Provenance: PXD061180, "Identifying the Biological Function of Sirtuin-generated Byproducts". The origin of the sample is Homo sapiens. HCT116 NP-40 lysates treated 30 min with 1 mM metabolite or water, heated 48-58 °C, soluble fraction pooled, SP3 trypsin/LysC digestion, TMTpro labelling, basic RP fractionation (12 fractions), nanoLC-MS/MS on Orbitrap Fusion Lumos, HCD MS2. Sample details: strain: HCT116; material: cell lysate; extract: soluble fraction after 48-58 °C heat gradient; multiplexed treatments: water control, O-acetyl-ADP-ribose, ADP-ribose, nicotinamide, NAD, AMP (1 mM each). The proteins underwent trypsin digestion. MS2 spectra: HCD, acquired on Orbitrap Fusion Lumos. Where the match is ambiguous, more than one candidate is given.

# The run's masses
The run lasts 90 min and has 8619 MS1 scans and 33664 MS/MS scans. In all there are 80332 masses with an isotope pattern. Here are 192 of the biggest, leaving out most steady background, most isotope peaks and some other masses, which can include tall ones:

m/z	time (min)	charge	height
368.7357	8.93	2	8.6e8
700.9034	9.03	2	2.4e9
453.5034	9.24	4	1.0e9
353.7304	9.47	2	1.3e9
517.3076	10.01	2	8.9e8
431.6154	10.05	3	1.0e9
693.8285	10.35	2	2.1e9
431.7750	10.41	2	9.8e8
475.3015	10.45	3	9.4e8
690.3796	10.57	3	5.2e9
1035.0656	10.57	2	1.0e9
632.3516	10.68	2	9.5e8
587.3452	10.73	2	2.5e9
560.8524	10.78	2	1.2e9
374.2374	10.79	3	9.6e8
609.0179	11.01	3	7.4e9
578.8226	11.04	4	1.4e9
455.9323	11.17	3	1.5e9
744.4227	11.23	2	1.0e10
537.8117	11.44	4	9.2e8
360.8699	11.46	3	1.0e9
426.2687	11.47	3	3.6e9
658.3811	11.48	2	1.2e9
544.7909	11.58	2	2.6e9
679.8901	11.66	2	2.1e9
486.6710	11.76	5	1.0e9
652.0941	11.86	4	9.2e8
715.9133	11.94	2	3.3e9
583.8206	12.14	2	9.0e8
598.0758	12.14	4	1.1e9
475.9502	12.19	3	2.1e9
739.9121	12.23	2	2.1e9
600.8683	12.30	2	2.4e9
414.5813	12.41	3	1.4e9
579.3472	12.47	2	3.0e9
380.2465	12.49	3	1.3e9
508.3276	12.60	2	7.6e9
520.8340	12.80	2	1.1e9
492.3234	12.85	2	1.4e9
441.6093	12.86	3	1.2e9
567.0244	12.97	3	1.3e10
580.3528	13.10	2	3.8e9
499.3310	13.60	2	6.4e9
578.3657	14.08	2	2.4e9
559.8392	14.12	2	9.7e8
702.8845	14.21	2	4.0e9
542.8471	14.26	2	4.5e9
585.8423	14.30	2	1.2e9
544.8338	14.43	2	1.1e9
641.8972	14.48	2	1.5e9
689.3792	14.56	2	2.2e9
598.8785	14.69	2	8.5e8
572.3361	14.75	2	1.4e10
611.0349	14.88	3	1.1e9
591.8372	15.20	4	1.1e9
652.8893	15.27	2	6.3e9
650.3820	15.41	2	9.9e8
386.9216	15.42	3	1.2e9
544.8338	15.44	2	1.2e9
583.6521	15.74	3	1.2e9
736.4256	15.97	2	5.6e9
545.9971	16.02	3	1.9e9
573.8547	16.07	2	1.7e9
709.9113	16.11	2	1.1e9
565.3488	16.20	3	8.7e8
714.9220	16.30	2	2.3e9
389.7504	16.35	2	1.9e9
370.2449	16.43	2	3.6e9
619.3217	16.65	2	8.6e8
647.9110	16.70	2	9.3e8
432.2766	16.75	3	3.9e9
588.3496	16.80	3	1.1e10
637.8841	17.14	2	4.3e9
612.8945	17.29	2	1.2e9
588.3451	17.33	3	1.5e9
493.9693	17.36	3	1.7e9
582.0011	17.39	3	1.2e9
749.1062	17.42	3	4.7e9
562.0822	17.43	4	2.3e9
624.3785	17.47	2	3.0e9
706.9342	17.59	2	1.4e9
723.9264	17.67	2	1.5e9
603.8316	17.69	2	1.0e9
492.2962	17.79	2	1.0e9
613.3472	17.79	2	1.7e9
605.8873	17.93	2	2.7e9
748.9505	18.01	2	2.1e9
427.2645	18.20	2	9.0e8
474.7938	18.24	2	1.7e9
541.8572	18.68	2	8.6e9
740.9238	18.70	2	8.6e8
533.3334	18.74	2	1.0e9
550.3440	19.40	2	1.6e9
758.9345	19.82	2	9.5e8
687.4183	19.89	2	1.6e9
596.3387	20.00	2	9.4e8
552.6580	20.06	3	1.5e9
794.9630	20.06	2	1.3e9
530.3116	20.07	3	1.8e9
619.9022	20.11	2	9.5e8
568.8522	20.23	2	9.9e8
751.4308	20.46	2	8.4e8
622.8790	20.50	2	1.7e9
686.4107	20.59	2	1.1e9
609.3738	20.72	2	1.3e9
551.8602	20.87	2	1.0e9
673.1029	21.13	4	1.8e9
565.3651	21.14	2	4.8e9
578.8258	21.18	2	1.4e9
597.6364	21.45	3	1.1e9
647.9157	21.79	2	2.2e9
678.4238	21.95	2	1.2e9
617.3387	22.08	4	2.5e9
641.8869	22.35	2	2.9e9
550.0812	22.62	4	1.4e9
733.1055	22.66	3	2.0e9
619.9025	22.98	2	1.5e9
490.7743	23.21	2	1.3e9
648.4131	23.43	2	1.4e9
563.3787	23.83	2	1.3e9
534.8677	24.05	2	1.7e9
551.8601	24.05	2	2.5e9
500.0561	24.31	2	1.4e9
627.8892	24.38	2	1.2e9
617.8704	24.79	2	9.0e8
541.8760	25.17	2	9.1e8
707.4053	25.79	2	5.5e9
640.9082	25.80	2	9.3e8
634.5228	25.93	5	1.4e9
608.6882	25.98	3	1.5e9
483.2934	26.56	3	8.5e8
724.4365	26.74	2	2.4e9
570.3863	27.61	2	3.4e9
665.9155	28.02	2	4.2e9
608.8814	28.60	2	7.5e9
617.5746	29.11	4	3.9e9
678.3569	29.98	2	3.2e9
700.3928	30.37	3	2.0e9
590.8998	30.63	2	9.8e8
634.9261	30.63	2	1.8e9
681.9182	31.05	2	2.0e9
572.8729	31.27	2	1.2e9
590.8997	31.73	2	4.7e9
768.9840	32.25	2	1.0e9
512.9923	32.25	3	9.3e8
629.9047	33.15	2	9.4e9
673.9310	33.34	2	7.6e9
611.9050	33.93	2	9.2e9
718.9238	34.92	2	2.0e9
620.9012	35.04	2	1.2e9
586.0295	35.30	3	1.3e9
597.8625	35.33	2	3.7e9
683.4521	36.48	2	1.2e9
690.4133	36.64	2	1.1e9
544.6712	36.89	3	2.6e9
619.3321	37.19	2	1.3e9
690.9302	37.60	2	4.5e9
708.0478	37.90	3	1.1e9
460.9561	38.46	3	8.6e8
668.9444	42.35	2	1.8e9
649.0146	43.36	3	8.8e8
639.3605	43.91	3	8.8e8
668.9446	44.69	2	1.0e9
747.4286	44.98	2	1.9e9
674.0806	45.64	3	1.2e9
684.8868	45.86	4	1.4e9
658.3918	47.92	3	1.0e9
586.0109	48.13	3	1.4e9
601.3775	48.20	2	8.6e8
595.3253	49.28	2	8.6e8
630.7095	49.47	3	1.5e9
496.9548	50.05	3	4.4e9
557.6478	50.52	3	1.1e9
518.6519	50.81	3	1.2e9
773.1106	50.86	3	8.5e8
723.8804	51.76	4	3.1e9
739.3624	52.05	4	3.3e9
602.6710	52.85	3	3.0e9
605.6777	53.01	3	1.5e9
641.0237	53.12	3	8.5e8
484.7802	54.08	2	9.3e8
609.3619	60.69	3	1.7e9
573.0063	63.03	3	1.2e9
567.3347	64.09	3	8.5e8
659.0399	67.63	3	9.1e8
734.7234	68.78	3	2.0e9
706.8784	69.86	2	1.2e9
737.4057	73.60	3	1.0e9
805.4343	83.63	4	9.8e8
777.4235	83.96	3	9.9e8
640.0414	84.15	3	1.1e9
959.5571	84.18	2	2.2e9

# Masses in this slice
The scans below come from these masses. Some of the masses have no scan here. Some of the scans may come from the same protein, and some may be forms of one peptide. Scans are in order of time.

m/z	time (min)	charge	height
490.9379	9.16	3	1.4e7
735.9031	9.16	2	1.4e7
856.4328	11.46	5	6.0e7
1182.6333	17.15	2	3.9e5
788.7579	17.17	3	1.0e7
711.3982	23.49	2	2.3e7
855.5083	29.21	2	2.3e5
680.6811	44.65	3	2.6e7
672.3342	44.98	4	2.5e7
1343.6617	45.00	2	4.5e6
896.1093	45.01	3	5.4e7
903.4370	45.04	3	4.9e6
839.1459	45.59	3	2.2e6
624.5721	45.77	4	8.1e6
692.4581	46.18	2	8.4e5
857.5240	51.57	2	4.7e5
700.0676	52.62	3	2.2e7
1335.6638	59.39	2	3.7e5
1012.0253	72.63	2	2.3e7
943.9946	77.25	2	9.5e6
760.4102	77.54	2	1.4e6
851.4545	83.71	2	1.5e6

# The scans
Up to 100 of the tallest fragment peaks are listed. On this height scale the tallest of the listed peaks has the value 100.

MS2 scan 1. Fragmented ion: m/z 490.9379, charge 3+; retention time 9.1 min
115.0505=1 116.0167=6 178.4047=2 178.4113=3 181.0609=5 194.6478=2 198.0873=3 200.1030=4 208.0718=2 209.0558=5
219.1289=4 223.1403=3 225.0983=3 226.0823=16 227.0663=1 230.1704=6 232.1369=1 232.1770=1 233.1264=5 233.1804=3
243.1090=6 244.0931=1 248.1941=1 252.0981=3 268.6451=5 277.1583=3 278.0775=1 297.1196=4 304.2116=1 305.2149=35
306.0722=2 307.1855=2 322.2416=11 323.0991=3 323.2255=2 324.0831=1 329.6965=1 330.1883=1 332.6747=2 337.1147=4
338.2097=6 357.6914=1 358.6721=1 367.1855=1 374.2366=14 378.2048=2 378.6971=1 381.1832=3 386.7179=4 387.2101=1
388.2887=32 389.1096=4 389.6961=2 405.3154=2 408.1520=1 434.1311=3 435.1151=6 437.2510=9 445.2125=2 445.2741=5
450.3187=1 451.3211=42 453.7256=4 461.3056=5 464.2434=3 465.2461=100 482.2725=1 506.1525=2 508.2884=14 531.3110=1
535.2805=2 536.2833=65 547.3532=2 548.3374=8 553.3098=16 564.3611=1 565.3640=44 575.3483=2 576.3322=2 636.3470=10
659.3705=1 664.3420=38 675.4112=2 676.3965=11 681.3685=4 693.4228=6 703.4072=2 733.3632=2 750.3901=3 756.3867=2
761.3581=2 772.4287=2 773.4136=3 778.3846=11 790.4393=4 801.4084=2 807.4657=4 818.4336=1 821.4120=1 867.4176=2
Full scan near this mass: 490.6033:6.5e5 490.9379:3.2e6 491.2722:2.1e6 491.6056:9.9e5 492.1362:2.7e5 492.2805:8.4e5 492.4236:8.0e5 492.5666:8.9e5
Identified fragments: 451.3211 -> y1, 565.3640 -> y2, 693.4228 -> y3, 807.4657 -> y4, 465.2461 -> b1, 536.2833 -> b2, 664.3420 -> b3, 778.3846 -> b4, 547.3532 -> y2-H2O, 548.3374 -> y2-NH3, 675.4112 -> y3-H2O, 676.3965 -> y3-NH3, 790.4393 -> y4-NH3, 761.3581 -> b4-NH3, 437.2510 -> a1, 508.2884 -> a2, 636.3470 -> a3, 750.3901 -> a4, 200.1030 -> int. AQ, 243.1090 -> int. QN, 305.2149 -> whole tag
Call: [TMTpro]-C[Carbamidomethyl]AQNQNK[TMTpro]
Confidence: firm
Also possible: none in contention
Source protein: ATP synthase mitochondrial F1 complex assembly factor 1 (ATPAF1, Q5TC12)

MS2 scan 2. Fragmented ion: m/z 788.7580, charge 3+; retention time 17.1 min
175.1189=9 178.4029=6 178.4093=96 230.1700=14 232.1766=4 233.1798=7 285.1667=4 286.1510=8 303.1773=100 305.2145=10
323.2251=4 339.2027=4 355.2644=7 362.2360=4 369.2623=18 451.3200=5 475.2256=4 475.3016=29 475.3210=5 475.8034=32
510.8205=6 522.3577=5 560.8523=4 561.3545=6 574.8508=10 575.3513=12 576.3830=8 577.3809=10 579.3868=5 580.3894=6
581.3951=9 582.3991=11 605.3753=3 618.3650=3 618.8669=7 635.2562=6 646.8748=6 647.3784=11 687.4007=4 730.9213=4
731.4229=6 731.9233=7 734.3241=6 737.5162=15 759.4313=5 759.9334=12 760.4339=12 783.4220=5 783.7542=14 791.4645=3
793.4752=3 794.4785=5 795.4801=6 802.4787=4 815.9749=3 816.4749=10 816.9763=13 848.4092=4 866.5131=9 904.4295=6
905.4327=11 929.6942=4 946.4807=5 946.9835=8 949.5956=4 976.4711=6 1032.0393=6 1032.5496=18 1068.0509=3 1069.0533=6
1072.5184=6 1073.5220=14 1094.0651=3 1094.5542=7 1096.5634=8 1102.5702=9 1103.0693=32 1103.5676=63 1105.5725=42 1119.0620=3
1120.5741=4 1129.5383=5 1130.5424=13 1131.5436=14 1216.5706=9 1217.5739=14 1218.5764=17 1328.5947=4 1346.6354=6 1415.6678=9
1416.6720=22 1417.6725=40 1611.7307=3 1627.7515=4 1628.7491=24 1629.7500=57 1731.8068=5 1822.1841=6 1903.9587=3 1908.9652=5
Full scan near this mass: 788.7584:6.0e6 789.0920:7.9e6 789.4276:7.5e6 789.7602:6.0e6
Identified fragments: 175.1189 -> y1, 303.1773 -> y2, 475.2256 -> y4, 635.2562 -> y5, 734.3241 -> y6, 904.4295 -> y8, 1072.5184 -> y10, 1129.5383 -> y11, 1216.5706 -> y12, 1415.6678 -> y14, 1627.7515 -> y16, 737.5162 -> b1, 369.2623 -> b1++, 949.5956 -> b3, 475.3016 -> b3++, 510.8205 -> b4++, 574.8508 -> b5++, 618.3650 -> b6++, 646.8748 -> b7++, 730.9213 -> b9++, 759.4313 -> b10++, 815.9749 -> b11++, 285.1667 -> y2-H2O, 286.1510 -> y2-NH3, 339.2027 -> int. PAGL, 305.2145 -> whole tag, 475.8034 -> b3++ 13C, 575.3513 -> b5++ 13C, 731.4229 -> b9++ 13C, 731.9233 -> b9++ 13C2, 1217.5739 -> y12 13C, 1218.5764 -> y12 13C2
Call: [TMTpro]-K[TMTpro]PDAQSGPAGLVC[Carbamidomethyl]GDQR
Confidence: firm
Also possible: none in contention
Source protein: DNA-directed RNA polymerase III subunit RPC5 (POLR3E, Q9NVU0)

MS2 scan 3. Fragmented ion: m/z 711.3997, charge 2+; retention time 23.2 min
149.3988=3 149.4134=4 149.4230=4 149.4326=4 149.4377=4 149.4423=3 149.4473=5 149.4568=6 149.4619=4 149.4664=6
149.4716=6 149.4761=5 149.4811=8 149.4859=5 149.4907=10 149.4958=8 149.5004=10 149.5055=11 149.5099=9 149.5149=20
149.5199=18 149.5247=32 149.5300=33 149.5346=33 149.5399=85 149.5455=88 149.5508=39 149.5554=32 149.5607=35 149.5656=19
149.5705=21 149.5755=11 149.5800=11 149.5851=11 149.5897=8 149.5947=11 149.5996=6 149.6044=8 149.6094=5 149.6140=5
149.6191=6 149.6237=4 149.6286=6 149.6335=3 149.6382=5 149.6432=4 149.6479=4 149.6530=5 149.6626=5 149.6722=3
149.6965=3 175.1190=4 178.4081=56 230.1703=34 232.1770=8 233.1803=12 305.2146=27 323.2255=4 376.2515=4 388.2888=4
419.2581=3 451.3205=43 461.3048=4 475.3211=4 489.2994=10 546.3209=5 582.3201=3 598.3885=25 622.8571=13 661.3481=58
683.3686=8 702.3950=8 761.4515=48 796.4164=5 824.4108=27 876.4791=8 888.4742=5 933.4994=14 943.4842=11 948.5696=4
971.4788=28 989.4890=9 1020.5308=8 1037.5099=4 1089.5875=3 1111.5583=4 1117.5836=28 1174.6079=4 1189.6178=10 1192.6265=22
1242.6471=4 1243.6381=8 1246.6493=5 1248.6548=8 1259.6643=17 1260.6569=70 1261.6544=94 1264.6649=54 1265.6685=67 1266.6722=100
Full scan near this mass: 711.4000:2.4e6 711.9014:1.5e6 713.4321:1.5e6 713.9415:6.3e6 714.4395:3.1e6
Identified fragments: 451.3205 -> y1, 598.3885 -> y2, 761.4515 -> y3, 876.4791 -> y4, 933.4994 -> y5, 1020.5308 -> y6, 489.2994 -> b2, 546.3209 -> b3, 661.3481 -> b4, 824.4108 -> b5, 971.4788 -> b6, 461.3048 -> a2, 796.4164 -> a5, 943.4842 -> a6, 702.3950 -> precursor-H2O++, 305.2146 -> whole tag
Call: [TMTpro]-PSGDYFK[TMTpro]
Confidence: firm
Also possible: none in contention
Source protein: Fermitin family homolog 1 (FERMT1, Q9BQL6)

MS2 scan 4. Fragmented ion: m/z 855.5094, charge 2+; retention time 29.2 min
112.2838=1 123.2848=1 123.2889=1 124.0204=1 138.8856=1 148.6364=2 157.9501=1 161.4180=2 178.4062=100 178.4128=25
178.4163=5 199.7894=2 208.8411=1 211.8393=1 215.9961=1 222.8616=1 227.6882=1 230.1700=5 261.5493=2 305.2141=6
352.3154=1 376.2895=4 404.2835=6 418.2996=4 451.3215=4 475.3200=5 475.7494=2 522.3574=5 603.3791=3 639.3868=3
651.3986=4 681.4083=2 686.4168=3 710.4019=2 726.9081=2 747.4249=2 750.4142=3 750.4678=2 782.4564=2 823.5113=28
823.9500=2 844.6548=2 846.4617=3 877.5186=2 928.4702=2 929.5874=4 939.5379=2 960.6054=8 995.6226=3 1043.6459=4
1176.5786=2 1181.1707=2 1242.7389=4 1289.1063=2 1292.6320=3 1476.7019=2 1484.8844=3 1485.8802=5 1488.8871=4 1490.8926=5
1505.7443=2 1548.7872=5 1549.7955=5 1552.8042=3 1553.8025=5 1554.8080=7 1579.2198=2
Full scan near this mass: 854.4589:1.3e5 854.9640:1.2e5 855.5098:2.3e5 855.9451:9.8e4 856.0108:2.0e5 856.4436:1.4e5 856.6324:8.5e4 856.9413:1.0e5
Identified fragments: 451.3215 -> y1, 522.3574 -> y2, 651.3986 -> y3, 750.4678 -> y4, 960.6054 -> y6, 404.2835 -> b1, 475.3200 -> b2, 603.3791 -> b3, 750.4142 -> b4, 1043.6459 -> y7-CH4SO, 1242.7389 -> y9-CH4SO, 686.4168 -> b4-CH4SO, 995.6226 -> b7-CH4SO, 376.2895 -> a1, 823.5113 -> precursor-CH4SO++, 305.2141 -> whole tag
Call: [TMTpro]-VAQM[Oxidation]PLVEAK[TMTpro]
Confidence: good
Also possible: none in contention
Source protein: Fermitin family homolog 1 (FERMT1, Q9BQL6)

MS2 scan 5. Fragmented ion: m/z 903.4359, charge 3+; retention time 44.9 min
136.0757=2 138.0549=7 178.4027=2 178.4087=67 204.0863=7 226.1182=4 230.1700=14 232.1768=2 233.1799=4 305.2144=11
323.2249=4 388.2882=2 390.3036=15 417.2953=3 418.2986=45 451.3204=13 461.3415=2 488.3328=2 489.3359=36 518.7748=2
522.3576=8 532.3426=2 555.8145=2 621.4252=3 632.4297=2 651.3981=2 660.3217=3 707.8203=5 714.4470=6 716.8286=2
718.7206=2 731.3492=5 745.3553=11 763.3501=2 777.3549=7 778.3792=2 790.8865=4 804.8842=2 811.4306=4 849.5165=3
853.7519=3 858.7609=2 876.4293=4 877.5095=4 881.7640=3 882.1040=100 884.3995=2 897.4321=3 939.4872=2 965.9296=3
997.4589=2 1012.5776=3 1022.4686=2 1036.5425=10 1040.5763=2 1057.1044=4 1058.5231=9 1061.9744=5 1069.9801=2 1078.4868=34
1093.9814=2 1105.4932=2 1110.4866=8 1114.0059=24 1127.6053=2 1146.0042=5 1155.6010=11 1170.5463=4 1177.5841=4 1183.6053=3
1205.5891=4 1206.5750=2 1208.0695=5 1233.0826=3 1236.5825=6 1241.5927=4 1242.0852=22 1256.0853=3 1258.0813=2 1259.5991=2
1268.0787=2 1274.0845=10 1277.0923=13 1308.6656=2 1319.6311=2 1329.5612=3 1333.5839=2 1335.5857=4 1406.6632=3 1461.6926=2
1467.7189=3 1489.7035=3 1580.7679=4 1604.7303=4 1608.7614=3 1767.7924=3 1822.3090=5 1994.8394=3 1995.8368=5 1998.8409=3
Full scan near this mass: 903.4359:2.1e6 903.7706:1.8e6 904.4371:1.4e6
Identified fragments: no assignments
Call: unidentified

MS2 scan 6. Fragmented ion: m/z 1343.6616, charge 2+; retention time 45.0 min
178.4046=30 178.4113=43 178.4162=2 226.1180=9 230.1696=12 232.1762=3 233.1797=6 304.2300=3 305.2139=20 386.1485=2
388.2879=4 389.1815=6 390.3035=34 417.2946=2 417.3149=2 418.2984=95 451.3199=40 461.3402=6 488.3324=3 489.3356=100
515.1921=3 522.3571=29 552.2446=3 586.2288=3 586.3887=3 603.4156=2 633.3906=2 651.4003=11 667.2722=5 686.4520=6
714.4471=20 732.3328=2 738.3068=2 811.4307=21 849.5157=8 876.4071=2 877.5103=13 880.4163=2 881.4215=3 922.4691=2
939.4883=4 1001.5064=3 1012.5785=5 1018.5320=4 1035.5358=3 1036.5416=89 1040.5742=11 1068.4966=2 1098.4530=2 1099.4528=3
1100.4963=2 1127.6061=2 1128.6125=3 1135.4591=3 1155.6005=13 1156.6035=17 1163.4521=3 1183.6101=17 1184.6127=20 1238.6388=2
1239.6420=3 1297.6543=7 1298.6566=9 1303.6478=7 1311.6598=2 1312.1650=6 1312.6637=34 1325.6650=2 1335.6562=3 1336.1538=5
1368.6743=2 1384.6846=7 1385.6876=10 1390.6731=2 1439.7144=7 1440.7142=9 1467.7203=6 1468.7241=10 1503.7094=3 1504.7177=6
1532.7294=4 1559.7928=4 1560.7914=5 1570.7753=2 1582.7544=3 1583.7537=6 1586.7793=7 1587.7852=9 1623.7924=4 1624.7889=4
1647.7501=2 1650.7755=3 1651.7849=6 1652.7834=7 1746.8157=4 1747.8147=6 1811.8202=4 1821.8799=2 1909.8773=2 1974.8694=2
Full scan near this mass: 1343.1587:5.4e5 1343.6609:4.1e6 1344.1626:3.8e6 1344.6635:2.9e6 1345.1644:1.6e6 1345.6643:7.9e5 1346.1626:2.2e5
Identified fragments: 451.3199 -> y1, 522.3571 -> y2, 651.4003 -> y3, 811.4307 -> y4, 939.4883 -> y5, 1036.5416 -> y6, 1183.6101 -> y7, 1297.6543 -> y8, 1384.6846 -> y9, 418.2984 -> b1, 489.3356 -> b2, 586.3887 -> b3, 714.4471 -> b4, 877.5103 -> b5, 1040.5742 -> b6, 1155.6005 -> b7, 1503.7094 -> b10, 1650.7755 -> b11, 633.3906 -> y3-H2O, 922.4691 -> y5-NH3, 1018.5320 -> y6-H2O, 1467.7203 -> y10-CH4SO, 1582.7544 -> y11-CH4SO, 1238.6388 -> b8-CH4SO, 1325.6650 -> b9-CH4SO, 1439.7144 -> b10-CH4SO, 1586.7793 -> b11-CH4SO, 390.3035 -> a1, 461.3402 -> a2, 686.4520 -> a4, 849.5157 -> a5, 1012.5785 -> a6, 1127.6061 -> a7, 1311.6598 -> precursor-CH4SO++, 226.1180 -> int. PQ, 386.1485 -> int. PQC[Carbamidomethyl], 389.1815 -> int. PQY, 515.1921 -> int. PQC[Carbamidomethyl]E, 552.2446 -> int. PQYY, 586.2288 -> int. PQC[Carbamidomethyl]EA, 667.2722 -> int. PQYYD, 305.2139 -> whole tag, 1128.6125 -> a7 13C, 1156.6035 -> b7 13C, 1184.6127 -> y7 13C, 1298.6566 -> y8 13C, 1312.1650 -> precursor-CH4SO++ 13C, 1385.6876 -> y9 13C, 1440.7142 -> b10-CH4SO 13C, 1468.7241 -> y10-CH4SO 13C, 1587.7852 -> b11-CH4SO 13C, 1651.7849 -> b11 13C, 1652.7834 -> b11 13C2
Call: [TMTpro]-IAPQYYDM[Oxidation]SNFPQC[Carbamidomethyl]EAK[TMTpro]
Confidence: firm
Also possible: none in contention
Source protein: ATP-dependent RNA helicase DHX15 (DHX15, O43143)

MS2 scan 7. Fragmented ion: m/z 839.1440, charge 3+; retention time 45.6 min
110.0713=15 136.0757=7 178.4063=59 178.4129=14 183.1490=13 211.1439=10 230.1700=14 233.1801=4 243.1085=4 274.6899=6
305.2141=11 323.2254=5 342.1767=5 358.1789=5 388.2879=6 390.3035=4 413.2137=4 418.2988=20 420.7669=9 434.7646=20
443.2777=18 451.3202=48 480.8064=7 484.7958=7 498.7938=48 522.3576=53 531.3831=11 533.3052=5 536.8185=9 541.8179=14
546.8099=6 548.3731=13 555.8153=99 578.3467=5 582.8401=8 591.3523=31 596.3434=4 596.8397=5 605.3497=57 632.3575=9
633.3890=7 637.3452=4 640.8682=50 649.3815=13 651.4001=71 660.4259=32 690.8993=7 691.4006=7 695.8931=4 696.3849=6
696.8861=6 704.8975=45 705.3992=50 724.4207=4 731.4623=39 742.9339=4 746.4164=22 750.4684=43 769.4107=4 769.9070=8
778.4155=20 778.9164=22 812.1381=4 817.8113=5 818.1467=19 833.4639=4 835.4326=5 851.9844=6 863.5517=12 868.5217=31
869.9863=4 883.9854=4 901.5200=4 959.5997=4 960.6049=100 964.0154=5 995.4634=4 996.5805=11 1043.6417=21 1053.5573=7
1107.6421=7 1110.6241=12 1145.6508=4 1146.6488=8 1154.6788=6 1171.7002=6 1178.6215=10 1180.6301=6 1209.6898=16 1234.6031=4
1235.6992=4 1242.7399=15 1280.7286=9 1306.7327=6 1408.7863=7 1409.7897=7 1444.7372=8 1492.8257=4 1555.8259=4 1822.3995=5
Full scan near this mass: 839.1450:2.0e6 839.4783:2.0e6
Relative to scan 4, this peptide measures about 805.41 Da heavier. The peaks in common include that scan's y1, y2, y3, y4 and y6. Moved by the same mass: scan 4's b1 to 1209.6898 (b8 here), b2 to 1280.7286 (b9 here), b3 to 1408.7863 (b10 here), b4 to 1555.8259 (b11 here).
Identified fragments: 451.3202 -> y1, 522.3576 -> y2, 651.4001 -> y3, 750.4684 -> y4, 863.5517 -> y5, 960.6049 -> y6, 480.8064 -> y6++, 1107.6421 -> y7, 1235.6992 -> y8, 1306.7327 -> y9, 418.2988 -> b1, 531.3831 -> b2, 660.4259 -> b3, 731.4623 -> b4, 868.5217 -> b5, 434.7646 -> b5++, 996.5805 -> b6, 498.7938 -> b6++, 1110.6241 -> b7, 555.8153 -> b7++, 1209.6898 -> b8, 605.3497 -> b8++, 1280.7286 -> b9, 640.8682 -> b9++, 1408.7863 -> b10, 704.8975 -> b10++, 1555.8259 -> b11, 778.4155 -> b11++, 633.3890 -> y3-H2O, 1043.6417 -> y7-CH4SO, 1171.7002 -> y8-CH4SO, 1242.7399 -> y9-CH4SO, 883.9854 -> y13-H2O++, 546.8099 -> b7-H2O++, 596.3434 -> b8-H2O++, 596.8397 -> b8-NH3++, 632.3575 -> b9-NH3++, 695.8931 -> b10-H2O++, 696.3849 -> b10-NH3++, 769.4107 -> b11-H2O++, 769.9070 -> b11-NH3++, 390.3035 -> a1, 817.8113 -> precursor-CH4SO+++, 833.4639 -> precursor-NH3+++, 183.1490 -> int. PL-CO, 211.1439 -> int. PL, 243.1085 -> int. QN, 342.1767 -> int. QNV, 358.1789 -> int. M[Oxidation]PL, 413.2137 -> int. QNVA, 110.0713 -> H immonium, 305.2141 -> whole tag, 696.8861 -> b10-NH3++ 13C, 705.3992 -> b10++ 13C, 778.9164 -> b11++ 13C, 1409.7897 -> b10 13C
Call: [TMTpro]-ILEAHQNVAQM[Oxidation]PLVEAK[TMTpro]
Confidence: firm
Also possible: none in contention
Source protein: Fermitin family homolog 1 (FERMT1, Q9BQL6)

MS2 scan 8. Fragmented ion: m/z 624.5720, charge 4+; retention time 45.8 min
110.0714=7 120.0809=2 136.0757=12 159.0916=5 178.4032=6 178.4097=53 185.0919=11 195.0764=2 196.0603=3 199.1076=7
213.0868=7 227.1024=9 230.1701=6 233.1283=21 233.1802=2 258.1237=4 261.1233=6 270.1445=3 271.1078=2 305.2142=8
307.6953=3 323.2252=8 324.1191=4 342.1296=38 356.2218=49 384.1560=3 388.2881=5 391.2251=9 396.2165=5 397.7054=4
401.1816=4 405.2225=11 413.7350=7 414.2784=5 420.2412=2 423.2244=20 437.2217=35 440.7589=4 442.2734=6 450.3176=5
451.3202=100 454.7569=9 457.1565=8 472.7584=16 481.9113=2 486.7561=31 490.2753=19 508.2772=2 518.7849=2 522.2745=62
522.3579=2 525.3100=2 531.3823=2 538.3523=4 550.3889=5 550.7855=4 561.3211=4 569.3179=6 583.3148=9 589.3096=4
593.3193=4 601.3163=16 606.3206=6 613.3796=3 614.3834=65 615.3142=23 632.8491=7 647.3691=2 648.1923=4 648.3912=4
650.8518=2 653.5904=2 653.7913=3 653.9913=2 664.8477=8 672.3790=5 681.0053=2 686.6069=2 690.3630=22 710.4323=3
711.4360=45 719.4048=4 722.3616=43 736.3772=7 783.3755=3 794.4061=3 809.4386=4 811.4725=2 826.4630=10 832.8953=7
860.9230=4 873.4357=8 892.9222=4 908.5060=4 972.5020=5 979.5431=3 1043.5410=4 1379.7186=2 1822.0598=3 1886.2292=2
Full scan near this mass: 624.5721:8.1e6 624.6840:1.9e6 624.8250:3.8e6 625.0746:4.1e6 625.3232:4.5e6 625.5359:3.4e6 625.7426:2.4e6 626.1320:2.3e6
Identified fragments: 451.3202 -> y1, 614.3834 -> y2, 307.6953 -> y2++, 711.4360 -> y3, 356.2218 -> y3++, 826.4630 -> y4, 413.7350 -> y4++, 442.2734 -> b1, 589.3096 -> b2, 736.3772 -> b3, 873.4357 -> b4, 437.2217 -> b4++, 972.5020 -> b5, 486.7561 -> b5++, 1043.5410 -> b6, 522.2745 -> b6++, 615.3142 -> b7++, 664.8477 -> b8++, 722.3616 -> b9++, 481.9113 -> b9+++, 892.9222 -> b12++, 809.4386 -> y4-NH3, 405.2225 -> y4-NH3++, 525.3100 -> b2-CH4SO, 672.3790 -> b3-CH4SO, 908.5060 -> b5-CH4SO, 979.5431 -> b6-CH4SO, 1379.7186 -> b9-CH4SO, 414.2784 -> a1, 185.0919 -> int. DP-CO, 199.1076 -> int. PE-CO, 213.0868 -> int. DP, 227.1024 -> int. PE, 233.1283 -> int. PY-CO, 258.1237 -> int. AW, 261.1233 -> int. PY, 324.1191 -> int. DPE-H2O, 342.1296 -> int. DPE, 401.1816 -> int. WVD, 457.1565 -> int. DPED, 110.0714 -> H immonium, 120.0809 -> F immonium, 136.0757 -> Y immonium, 159.0916 -> W immonium, 305.2142 -> whole tag
Call: [TMTpro]-HM[Oxidation]FHVAWVDPEDPYK[TMTpro]
Confidence: firm
Also possible: none in contention
Source protein: Acetyl-CoA carboxylase 1 (ACACA, Q13085)

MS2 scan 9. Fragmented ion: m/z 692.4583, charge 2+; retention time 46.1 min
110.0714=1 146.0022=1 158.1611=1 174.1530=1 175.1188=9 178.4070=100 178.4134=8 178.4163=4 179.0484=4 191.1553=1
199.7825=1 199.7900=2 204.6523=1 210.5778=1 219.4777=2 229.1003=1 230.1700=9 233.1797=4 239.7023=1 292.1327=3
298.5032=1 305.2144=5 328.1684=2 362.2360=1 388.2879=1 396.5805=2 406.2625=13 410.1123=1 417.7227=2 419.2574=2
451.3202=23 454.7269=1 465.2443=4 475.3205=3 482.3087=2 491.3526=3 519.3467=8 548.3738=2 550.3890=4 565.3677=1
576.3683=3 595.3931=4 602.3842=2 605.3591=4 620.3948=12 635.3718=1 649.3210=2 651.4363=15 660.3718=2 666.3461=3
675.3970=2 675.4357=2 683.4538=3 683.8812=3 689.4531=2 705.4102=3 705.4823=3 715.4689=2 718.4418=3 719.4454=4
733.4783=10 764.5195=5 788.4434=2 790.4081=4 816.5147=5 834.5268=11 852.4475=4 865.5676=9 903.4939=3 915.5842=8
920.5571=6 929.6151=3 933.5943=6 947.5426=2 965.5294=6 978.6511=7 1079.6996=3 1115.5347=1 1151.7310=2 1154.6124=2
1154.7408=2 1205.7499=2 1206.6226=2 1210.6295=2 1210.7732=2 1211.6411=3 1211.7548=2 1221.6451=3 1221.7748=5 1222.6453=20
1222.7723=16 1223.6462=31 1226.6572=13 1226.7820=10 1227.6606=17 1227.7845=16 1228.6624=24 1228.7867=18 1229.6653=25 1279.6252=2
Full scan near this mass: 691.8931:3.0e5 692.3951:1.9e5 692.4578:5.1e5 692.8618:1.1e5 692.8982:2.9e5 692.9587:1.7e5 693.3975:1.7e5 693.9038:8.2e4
Identified fragments: 451.3202 -> y1, 550.3890 -> y2, 651.4363 -> y3, 764.5195 -> y4, 865.5676 -> y5, 978.6511 -> y6, 406.2625 -> b1, 519.3467 -> b2, 620.3948 -> b3, 733.4783 -> b4, 834.5268 -> b5, 933.5943 -> b6, 602.3842 -> b3-H2O, 715.4689 -> b4-H2O, 816.5147 -> b5-H2O, 915.5842 -> b6-H2O, 491.3526 -> a2, 705.4823 -> a4, 683.4538 -> precursor-H2O++, 305.2144 -> whole tag
Call: [TMTpro]-TITITVK[TMTpro]
Confidence: firm
Also possible: none in contention
Source protein: Leucine-rich repeat transmembrane protein FLRT3 (FLRT3, Q9NZU0)

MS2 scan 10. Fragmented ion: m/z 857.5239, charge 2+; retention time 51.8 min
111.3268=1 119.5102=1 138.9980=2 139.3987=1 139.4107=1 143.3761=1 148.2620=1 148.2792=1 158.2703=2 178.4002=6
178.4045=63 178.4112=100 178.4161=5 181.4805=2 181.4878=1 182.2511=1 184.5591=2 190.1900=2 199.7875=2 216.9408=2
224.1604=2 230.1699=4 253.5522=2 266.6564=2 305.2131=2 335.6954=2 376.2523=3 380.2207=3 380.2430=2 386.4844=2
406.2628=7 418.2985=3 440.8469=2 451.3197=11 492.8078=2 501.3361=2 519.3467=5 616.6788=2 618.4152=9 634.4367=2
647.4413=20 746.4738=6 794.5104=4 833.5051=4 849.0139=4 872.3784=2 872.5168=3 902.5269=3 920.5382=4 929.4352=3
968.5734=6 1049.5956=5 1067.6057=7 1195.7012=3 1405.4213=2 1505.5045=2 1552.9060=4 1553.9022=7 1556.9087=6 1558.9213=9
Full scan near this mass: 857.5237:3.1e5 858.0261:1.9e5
Identified fragments: 451.3197 -> y1, 647.4413 -> y3, 794.5104 -> y4, 968.5734 -> y6, 1195.7012 -> y8, 406.2628 -> b1, 519.3467 -> b2, 618.4152 -> b3, 746.4738 -> b4, 833.5051 -> b5, 920.5382 -> b6, 1067.6057 -> b7, 501.3361 -> b2-H2O, 902.5269 -> b6-H2O, 1049.5956 -> b7-H2O, 849.0139 -> precursor-NH3++, 305.2131 -> whole tag
Call: [TMTpro]-TIVQSSFPVK[TMTpro]
Confidence: firm
Also possible: none in contention
Source protein: Integrator complex subunit 8 (INTS8, Q75QN2)

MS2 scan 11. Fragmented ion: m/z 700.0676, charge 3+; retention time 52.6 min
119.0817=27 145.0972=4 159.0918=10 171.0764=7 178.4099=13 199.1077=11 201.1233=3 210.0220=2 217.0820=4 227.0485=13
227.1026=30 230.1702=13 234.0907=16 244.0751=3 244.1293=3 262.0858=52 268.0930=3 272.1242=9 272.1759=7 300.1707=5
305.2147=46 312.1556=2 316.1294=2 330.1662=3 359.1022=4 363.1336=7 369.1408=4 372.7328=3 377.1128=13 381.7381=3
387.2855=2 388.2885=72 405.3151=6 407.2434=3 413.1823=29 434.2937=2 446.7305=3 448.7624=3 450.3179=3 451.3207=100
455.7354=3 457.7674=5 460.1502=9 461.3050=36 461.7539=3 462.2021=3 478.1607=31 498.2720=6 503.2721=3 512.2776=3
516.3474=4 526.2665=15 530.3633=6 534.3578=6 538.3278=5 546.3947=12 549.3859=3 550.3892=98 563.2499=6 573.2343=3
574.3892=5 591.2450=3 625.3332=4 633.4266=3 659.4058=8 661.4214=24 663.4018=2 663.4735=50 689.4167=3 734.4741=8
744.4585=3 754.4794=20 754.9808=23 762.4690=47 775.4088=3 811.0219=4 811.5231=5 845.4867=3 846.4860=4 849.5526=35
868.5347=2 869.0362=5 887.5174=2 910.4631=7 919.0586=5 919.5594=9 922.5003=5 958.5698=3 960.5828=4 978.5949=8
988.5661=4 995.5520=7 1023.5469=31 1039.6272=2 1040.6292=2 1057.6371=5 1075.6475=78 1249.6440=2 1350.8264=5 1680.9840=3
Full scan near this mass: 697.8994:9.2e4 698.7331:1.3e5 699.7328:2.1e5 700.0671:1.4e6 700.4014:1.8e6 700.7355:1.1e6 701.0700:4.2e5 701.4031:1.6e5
Identified fragments: 451.3207 -> y1, 550.3892 -> y2, 663.4735 -> y3, 849.5526 -> y4, 978.5949 -> y5, 1075.6475 -> y6, 538.3278 -> y6++, 754.4794 -> y7++, 811.0219 -> y8++, 868.5347 -> y9++, 919.0586 -> y10++, 262.0858 -> b2, 363.1336 -> b3, 478.1607 -> b4, 591.2450 -> b5, 1023.5469 -> b6, 512.2776 -> b6++, 1249.6440 -> b8, 434.2937 -> y1-NH3, 960.5828 -> y5-H2O, 1057.6371 -> y6-H2O, 244.0751 -> b2-H2O, 460.1502 -> b4-H2O, 573.2343 -> b5-H2O, 503.2721 -> b6-H2O++, 234.0907 -> a2, 563.2499 -> a5, 995.5520 -> a6, 199.1077 -> int. PE-CO, 217.0820 -> int. TD, 227.1026 -> int. PE, 272.1759 -> int. WL-CO, 300.1707 -> int. WL, 312.1556 -> int. TDI-H2O, 316.1294 -> int. EW, 330.1662 -> int. TDI, 359.1022 -> int. C[Carbamidomethyl]TD-H2O, 377.1128 -> int. C[Carbamidomethyl]TD, 413.1823 -> int. PEW, 526.2665 -> int. PEWL, 530.3633 -> int. K[TMTpro]P, 546.3947 -> int. IK[TMTpro], 625.3332 -> int. PEWLV, 659.4058 -> int. K[TMTpro]PE, 661.4214 -> int. DIK[TMTpro], 762.4690 -> int. TDIK[TMTpro], 845.4867 -> int. K[TMTpro]PEW, 159.0918 -> W immonium, 305.2147 -> whole tag, 754.9808 -> y7++ 13C, 811.5231 -> y8++ 13C, 919.5594 -> y10++ 13C
Call: TC[Carbamidomethyl]TDIK[TMTpro]PEWLVK[TMTpro]
Confidence: firm
Also possible: none in contention
Source protein: ATP-dependent RNA helicase DHX15 (DHX15, O43143)

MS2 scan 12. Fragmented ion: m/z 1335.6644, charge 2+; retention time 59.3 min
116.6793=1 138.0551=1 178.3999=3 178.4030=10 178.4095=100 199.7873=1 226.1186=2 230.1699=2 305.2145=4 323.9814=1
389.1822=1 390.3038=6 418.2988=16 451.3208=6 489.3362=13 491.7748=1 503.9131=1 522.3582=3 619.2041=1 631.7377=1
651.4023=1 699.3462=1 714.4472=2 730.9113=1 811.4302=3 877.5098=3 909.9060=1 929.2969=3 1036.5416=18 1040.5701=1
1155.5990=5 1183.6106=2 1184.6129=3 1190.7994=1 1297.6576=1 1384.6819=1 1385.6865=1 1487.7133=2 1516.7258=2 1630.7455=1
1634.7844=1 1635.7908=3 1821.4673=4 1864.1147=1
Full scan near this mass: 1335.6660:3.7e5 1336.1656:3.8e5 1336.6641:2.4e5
Compared with scan 6, the neutral mass is about 15.99 Da lighter. Recurring here: scan 6's y1, y2, y3, y4, y6, y7, y8 and y9. Moved by the same mass: that scan's b10 to 1487.7133, b11 to 1634.7844.
Identified fragments: 451.3208 -> y1, 522.3582 -> y2, 651.4023 -> y3, 811.4302 -> y4, 1036.5416 -> y6, 1183.6106 -> y7, 1297.6576 -> y8, 1384.6819 -> y9, 1630.7455 -> y11, 418.2988 -> b1, 489.3362 -> b2, 714.4472 -> b4, 877.5098 -> b5, 1040.5701 -> b6, 1155.5990 -> b7, 1487.7133 -> b10, 1634.7844 -> b11, 390.3038 -> a1, 389.1822 -> int. PQY, 305.2145 -> whole tag, 1385.6865 -> y9 13C
Call: [TMTpro]-IAPQYYDMSNFPQC[Carbamidomethyl]EAK[TMTpro]
Confidence: firm
Also possible: none in contention
Source protein: ATP-dependent RNA helicase DHX15 (DHX15, O43143)

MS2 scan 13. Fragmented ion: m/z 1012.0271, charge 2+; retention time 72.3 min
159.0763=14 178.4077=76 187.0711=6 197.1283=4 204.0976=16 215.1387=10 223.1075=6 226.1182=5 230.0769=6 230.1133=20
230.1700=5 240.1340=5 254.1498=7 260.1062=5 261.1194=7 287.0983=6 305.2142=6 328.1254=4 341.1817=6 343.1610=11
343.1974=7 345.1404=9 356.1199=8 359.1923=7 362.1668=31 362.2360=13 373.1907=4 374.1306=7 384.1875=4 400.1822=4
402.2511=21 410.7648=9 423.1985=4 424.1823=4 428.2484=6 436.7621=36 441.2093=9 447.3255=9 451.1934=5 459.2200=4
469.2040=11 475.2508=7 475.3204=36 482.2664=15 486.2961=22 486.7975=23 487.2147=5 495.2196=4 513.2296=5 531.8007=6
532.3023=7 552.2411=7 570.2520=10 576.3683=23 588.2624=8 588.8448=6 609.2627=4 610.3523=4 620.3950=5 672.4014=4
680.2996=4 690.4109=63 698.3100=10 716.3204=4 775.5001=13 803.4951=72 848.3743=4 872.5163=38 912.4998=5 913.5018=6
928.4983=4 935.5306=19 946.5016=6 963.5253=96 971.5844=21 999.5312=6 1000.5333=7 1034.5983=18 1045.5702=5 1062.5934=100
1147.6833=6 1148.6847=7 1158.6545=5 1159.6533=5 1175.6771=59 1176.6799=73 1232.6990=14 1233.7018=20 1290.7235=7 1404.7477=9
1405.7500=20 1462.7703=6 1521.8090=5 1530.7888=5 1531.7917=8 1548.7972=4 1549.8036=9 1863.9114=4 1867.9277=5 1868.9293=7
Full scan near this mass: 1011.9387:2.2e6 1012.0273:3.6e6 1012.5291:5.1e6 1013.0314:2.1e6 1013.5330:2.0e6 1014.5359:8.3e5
Identified fragments: 204.0976 -> y2, 261.1194 -> y3, 362.1668 -> y4, 475.2508 -> y5, 848.3743 -> y10, 362.2360 -> b1, 475.3204 -> b2, 576.3683 -> b3, 690.4109 -> b4, 803.4951 -> b5, 963.5253 -> b6, 1062.5934 -> b7, 1175.6771 -> b8, 1232.6990 -> b9, 1404.7477 -> b11, 1548.7972 -> b13, 187.0711 -> y2-NH3, 345.1404 -> y4-NH3, 716.3204 -> y8-H2O, 672.4014 -> b4-H2O, 946.5016 -> b6-NH3, 1045.5702 -> b7-NH3, 1158.6545 -> b8-NH3, 1530.7888 -> b13-H2O, 447.3255 -> a2, 775.5001 -> a5, 935.5306 -> a6, 1034.5983 -> a7, 1147.6833 -> a8, 159.0763 -> int. TG, 197.1283 -> int. IT-H2O, 215.1387 -> int. IT, 230.0769 -> int. GGD, 230.1133 -> int. TGA, 260.1062 -> int. C[Carbamidomethyl]V, 287.0983 -> int. GGDG, 343.1610 -> int. IGGD, 343.1974 -> int. LTGA, 359.1923 -> int. GSLT, 373.1907 -> int. LC[Carbamidomethyl]V, 305.2142 -> whole tag, 1148.6847 -> a8 13C, 1159.6533 -> b8-NH3 13C, 1176.6799 -> b8 13C, 1233.7018 -> b9 13C, 1531.7917 -> b13-H2O 13C
Call: [TMTpro]-GITNLC[Carbamidomethyl]VIGGDGSLTGAN
Confidence: firm
Also possible: none in contention
Source protein: ATP-dependent 6-phosphofructokinase, liver type (PFKL, P17858) (or a close relative)

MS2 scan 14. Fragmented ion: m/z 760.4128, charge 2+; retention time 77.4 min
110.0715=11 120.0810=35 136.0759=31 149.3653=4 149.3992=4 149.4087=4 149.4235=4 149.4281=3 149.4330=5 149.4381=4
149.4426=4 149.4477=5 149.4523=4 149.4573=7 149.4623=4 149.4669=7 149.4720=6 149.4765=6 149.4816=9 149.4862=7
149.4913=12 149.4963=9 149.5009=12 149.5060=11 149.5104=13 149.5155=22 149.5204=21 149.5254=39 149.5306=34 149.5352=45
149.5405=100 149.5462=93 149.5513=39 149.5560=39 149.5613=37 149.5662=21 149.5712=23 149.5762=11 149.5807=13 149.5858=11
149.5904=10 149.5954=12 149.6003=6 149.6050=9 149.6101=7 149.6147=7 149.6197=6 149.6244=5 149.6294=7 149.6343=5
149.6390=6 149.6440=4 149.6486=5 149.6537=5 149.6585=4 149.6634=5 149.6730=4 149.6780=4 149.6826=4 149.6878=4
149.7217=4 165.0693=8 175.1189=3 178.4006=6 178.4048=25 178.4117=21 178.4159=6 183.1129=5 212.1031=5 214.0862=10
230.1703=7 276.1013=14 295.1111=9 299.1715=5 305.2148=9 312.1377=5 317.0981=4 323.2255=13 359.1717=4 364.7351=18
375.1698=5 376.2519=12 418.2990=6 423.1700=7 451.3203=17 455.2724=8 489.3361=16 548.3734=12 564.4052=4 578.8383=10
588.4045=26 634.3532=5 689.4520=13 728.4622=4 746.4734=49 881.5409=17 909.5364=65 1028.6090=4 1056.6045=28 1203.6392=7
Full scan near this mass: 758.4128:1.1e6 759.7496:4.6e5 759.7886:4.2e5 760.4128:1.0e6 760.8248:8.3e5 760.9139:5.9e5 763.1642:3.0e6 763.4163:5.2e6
Identified fragments: 376.2519 -> b1, 489.3361 -> b2, 588.4045 -> b3, 689.4520 -> b4, 746.4734 -> b5, 909.5364 -> b6, 1056.6045 -> b7, 1203.6392 -> b8, 299.1715 -> y3-H2O, 728.4622 -> b5-H2O, 881.5409 -> a6, 1028.6090 -> a7, 375.1698 -> int. M[Oxidation]QV, 423.1700 -> int. FM[Oxidation]Q, 120.0810 -> F immonium, 136.0759 -> Y immonium, 305.2148 -> whole tag
Call: [TMTpro]-ALVTGYFM[Oxidation]QVA
Confidence: firm
Also possible: none in contention
Source protein: ATP-dependent RNA helicase DHX15 (DHX15, O43143)

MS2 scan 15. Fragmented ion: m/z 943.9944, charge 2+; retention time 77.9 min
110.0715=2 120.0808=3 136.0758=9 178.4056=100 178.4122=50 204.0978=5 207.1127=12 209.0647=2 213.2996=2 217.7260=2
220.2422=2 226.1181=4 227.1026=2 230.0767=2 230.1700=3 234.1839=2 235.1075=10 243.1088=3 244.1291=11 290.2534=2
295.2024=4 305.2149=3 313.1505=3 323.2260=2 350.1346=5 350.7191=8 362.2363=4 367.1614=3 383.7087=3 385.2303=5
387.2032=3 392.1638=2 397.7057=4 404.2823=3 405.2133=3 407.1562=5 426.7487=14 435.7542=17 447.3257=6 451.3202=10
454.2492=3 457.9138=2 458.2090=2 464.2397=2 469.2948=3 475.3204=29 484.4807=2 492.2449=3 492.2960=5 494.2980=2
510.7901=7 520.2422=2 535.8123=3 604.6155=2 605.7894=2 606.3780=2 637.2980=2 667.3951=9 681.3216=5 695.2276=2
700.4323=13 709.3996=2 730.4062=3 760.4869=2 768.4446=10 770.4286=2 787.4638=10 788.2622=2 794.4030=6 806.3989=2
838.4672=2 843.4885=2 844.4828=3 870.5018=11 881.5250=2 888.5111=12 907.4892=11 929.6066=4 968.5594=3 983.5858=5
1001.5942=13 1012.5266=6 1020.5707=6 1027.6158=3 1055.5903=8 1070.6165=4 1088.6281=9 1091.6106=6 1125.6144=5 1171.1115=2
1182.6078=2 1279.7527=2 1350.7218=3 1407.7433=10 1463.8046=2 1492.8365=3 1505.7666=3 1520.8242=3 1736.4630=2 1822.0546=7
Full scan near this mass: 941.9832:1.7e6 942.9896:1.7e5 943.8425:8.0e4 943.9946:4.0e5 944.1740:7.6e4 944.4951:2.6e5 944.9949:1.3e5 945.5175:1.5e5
Identified fragments: 204.0978 -> y2, 367.1614 -> y3, 362.2363 -> b1, 475.3204 -> b2, 700.4323 -> b4, 787.4638 -> b5, 888.5111 -> b6, 1001.5942 -> b7, 1088.6281 -> b8, 1350.7218 -> b10, 1407.7433 -> b11, 1520.8242 -> b12, 350.1346 -> y3-NH3, 520.2422 -> y5-NH3, 870.5018 -> b6-H2O, 983.5858 -> b7-H2O, 1070.6165 -> b8-H2O, 447.3257 -> a2, 1492.8365 -> a12, 313.1505 -> int. PQS, 405.2133 -> int. GIYA, 407.1562 -> int. SFDG, 120.0808 -> F immonium, 136.0758 -> Y immonium, 305.2149 -> whole tag
Call: [TMTpro]-GLPQSTISFDGIYAN
Confidence: firm
Also possible: none in contention
Source protein: Ataxin-2 (ATXN2, Q99700)

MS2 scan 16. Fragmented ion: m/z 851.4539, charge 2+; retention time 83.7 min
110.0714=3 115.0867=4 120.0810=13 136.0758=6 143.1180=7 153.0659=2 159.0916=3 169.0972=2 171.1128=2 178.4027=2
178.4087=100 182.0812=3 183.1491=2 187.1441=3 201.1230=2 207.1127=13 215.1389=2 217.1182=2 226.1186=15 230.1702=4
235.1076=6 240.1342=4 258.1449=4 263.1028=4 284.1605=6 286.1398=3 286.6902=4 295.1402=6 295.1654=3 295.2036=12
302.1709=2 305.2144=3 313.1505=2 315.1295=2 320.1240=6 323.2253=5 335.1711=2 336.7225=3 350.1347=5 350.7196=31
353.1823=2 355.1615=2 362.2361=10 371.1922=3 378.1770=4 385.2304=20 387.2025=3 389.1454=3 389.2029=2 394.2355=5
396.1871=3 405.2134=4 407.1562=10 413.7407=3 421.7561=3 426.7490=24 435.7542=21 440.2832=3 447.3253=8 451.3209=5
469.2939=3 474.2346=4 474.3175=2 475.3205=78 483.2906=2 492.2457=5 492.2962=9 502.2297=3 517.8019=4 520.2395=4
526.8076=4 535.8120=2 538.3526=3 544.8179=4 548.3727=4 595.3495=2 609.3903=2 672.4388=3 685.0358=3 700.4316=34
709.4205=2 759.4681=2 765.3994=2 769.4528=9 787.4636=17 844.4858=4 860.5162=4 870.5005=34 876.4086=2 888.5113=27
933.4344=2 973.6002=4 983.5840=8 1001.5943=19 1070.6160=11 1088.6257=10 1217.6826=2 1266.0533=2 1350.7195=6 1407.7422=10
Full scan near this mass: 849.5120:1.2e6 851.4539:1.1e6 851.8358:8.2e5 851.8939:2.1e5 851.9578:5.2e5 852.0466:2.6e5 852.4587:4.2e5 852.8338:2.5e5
Compared with scan 15, the neutral mass is about 185.08 Da lighter. The peaks in common include scan 15's b2, b4, b5, b6, b7, b8, b10 and b11. Moved by the same mass: that scan's y3 to 182.0812 (y1 here).
Identified fragments: 182.0812 -> y1, 295.1654 -> y2, 362.2361 -> b1, 475.3205 -> b2, 700.4316 -> b4, 787.4636 -> b5, 888.5113 -> b6, 1001.5943 -> b7, 1088.6257 -> b8, 1350.7195 -> b10, 1407.7422 -> b11, 769.4528 -> b5-H2O, 870.5005 -> b6-H2O, 983.5840 -> b7-H2O, 1070.6160 -> b8-H2O, 1217.6826 -> b9-H2O, 447.3253 -> a2, 672.4388 -> a4, 759.4681 -> a5, 860.5162 -> a6, 973.6002 -> a7, 284.1605 -> int. STI-H2O, 286.1398 -> int. DGI, 295.1402 -> int. PQS-H2O, 302.1709 -> int. STI, 313.1505 -> int. PQS, 320.1240 -> int. FDG, 350.1347 -> int. SFD, 389.2029 -> int. STIS, 407.1562 -> int. SFDG, 120.0810 -> F immonium, 136.0758 -> Y immonium, 305.2144 -> whole tag
Call: [TMTpro]-GLPQSTISFDGIY
Confidence: firm
Also possible: none in contention
Source protein: Ataxin-2 (ATXN2, Q99700)

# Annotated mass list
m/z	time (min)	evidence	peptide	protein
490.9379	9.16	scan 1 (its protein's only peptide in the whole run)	[TMTpro]-C[Carbamidomethyl]AQNQNK[TMTpro]	ATPAF1 (rests on one peptide)
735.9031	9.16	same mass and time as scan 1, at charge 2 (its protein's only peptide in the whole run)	[TMTpro]-C[Carbamidomethyl]AQNQNK[TMTpro]	ATPAF1 (rests on one peptide)
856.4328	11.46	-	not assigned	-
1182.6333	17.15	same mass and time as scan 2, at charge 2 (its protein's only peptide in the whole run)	[TMTpro]-K[TMTpro]PDAQSGPAGLVC[Carbamidomethyl]GDQR	POLR3E (rests on one peptide)
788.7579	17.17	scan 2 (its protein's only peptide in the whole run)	[TMTpro]-K[TMTpro]PDAQSGPAGLVC[Carbamidomethyl]GDQR	POLR3E (rests on one peptide)
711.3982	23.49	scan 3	[TMTpro]-PSGDYFK[TMTpro]	FERMT1
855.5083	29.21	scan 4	[TMTpro]-VAQM[Oxidation]PLVEAK[TMTpro]	FERMT1
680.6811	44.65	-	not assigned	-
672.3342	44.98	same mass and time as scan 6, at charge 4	[TMTpro]-IAPQYYDM[Oxidation]SNFPQC[Carbamidomethyl]EAK[TMTpro]	DHX15
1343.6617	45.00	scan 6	[TMTpro]-IAPQYYDM[Oxidation]SNFPQC[Carbamidomethyl]EAK[TMTpro]	DHX15
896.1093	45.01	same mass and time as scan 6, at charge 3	[TMTpro]-IAPQYYDM[Oxidation]SNFPQC[Carbamidomethyl]EAK[TMTpro]	DHX15
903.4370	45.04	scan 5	not assigned	-
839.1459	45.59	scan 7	[TMTpro]-ILEAHQNVAQM[Oxidation]PLVEAK[TMTpro]	FERMT1
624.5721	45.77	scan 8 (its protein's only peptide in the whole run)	[TMTpro]-HM[Oxidation]FHVAWVDPEDPYK[TMTpro]	ACACA (rests on one peptide)
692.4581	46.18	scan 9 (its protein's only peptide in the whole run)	[TMTpro]-TITITVK[TMTpro]	FLRT3 (rests on one peptide)
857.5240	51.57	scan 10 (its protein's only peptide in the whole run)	[TMTpro]-TIVQSSFPVK[TMTpro]	INTS8 (rests on one peptide)
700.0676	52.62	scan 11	TC[Carbamidomethyl]TDIK[TMTpro]PEWLVK[TMTpro]	DHX15
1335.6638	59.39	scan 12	[TMTpro]-IAPQYYDMSNFPQC[Carbamidomethyl]EAK[TMTpro]	DHX15
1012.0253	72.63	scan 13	[TMTpro]-GITNLC[Carbamidomethyl]VIGGDGSLTGAN	PFKL (or a close relative)
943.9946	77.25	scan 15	[TMTpro]-GLPQSTISFDGIYAN	ATXN2
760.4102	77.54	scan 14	[TMTpro]-ALVTGYFM[Oxidation]QVA	DHX15
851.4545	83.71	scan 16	[TMTpro]-GLPQSTISFDGIY	ATXN2

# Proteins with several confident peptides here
- Scans 3, 4 and 7: 3 peptides of Fermitin family homolog 1 (FERMT1, Q9BQL6). These scans cover residues 141-147 and 536-552 of its 677 residues.
- Scans 6, 11, 12 and 14: 3 peptides of ATP-dependent RNA helicase DHX15 (DHX15, O43143). These scans cover residues 692-702 and 749-777 of its 795 residues.
- Scans 15 and 16: 2 peptides of Ataxin-2 (ATXN2, Q99700). These scans cover residues 251-265 of its 1313 residues.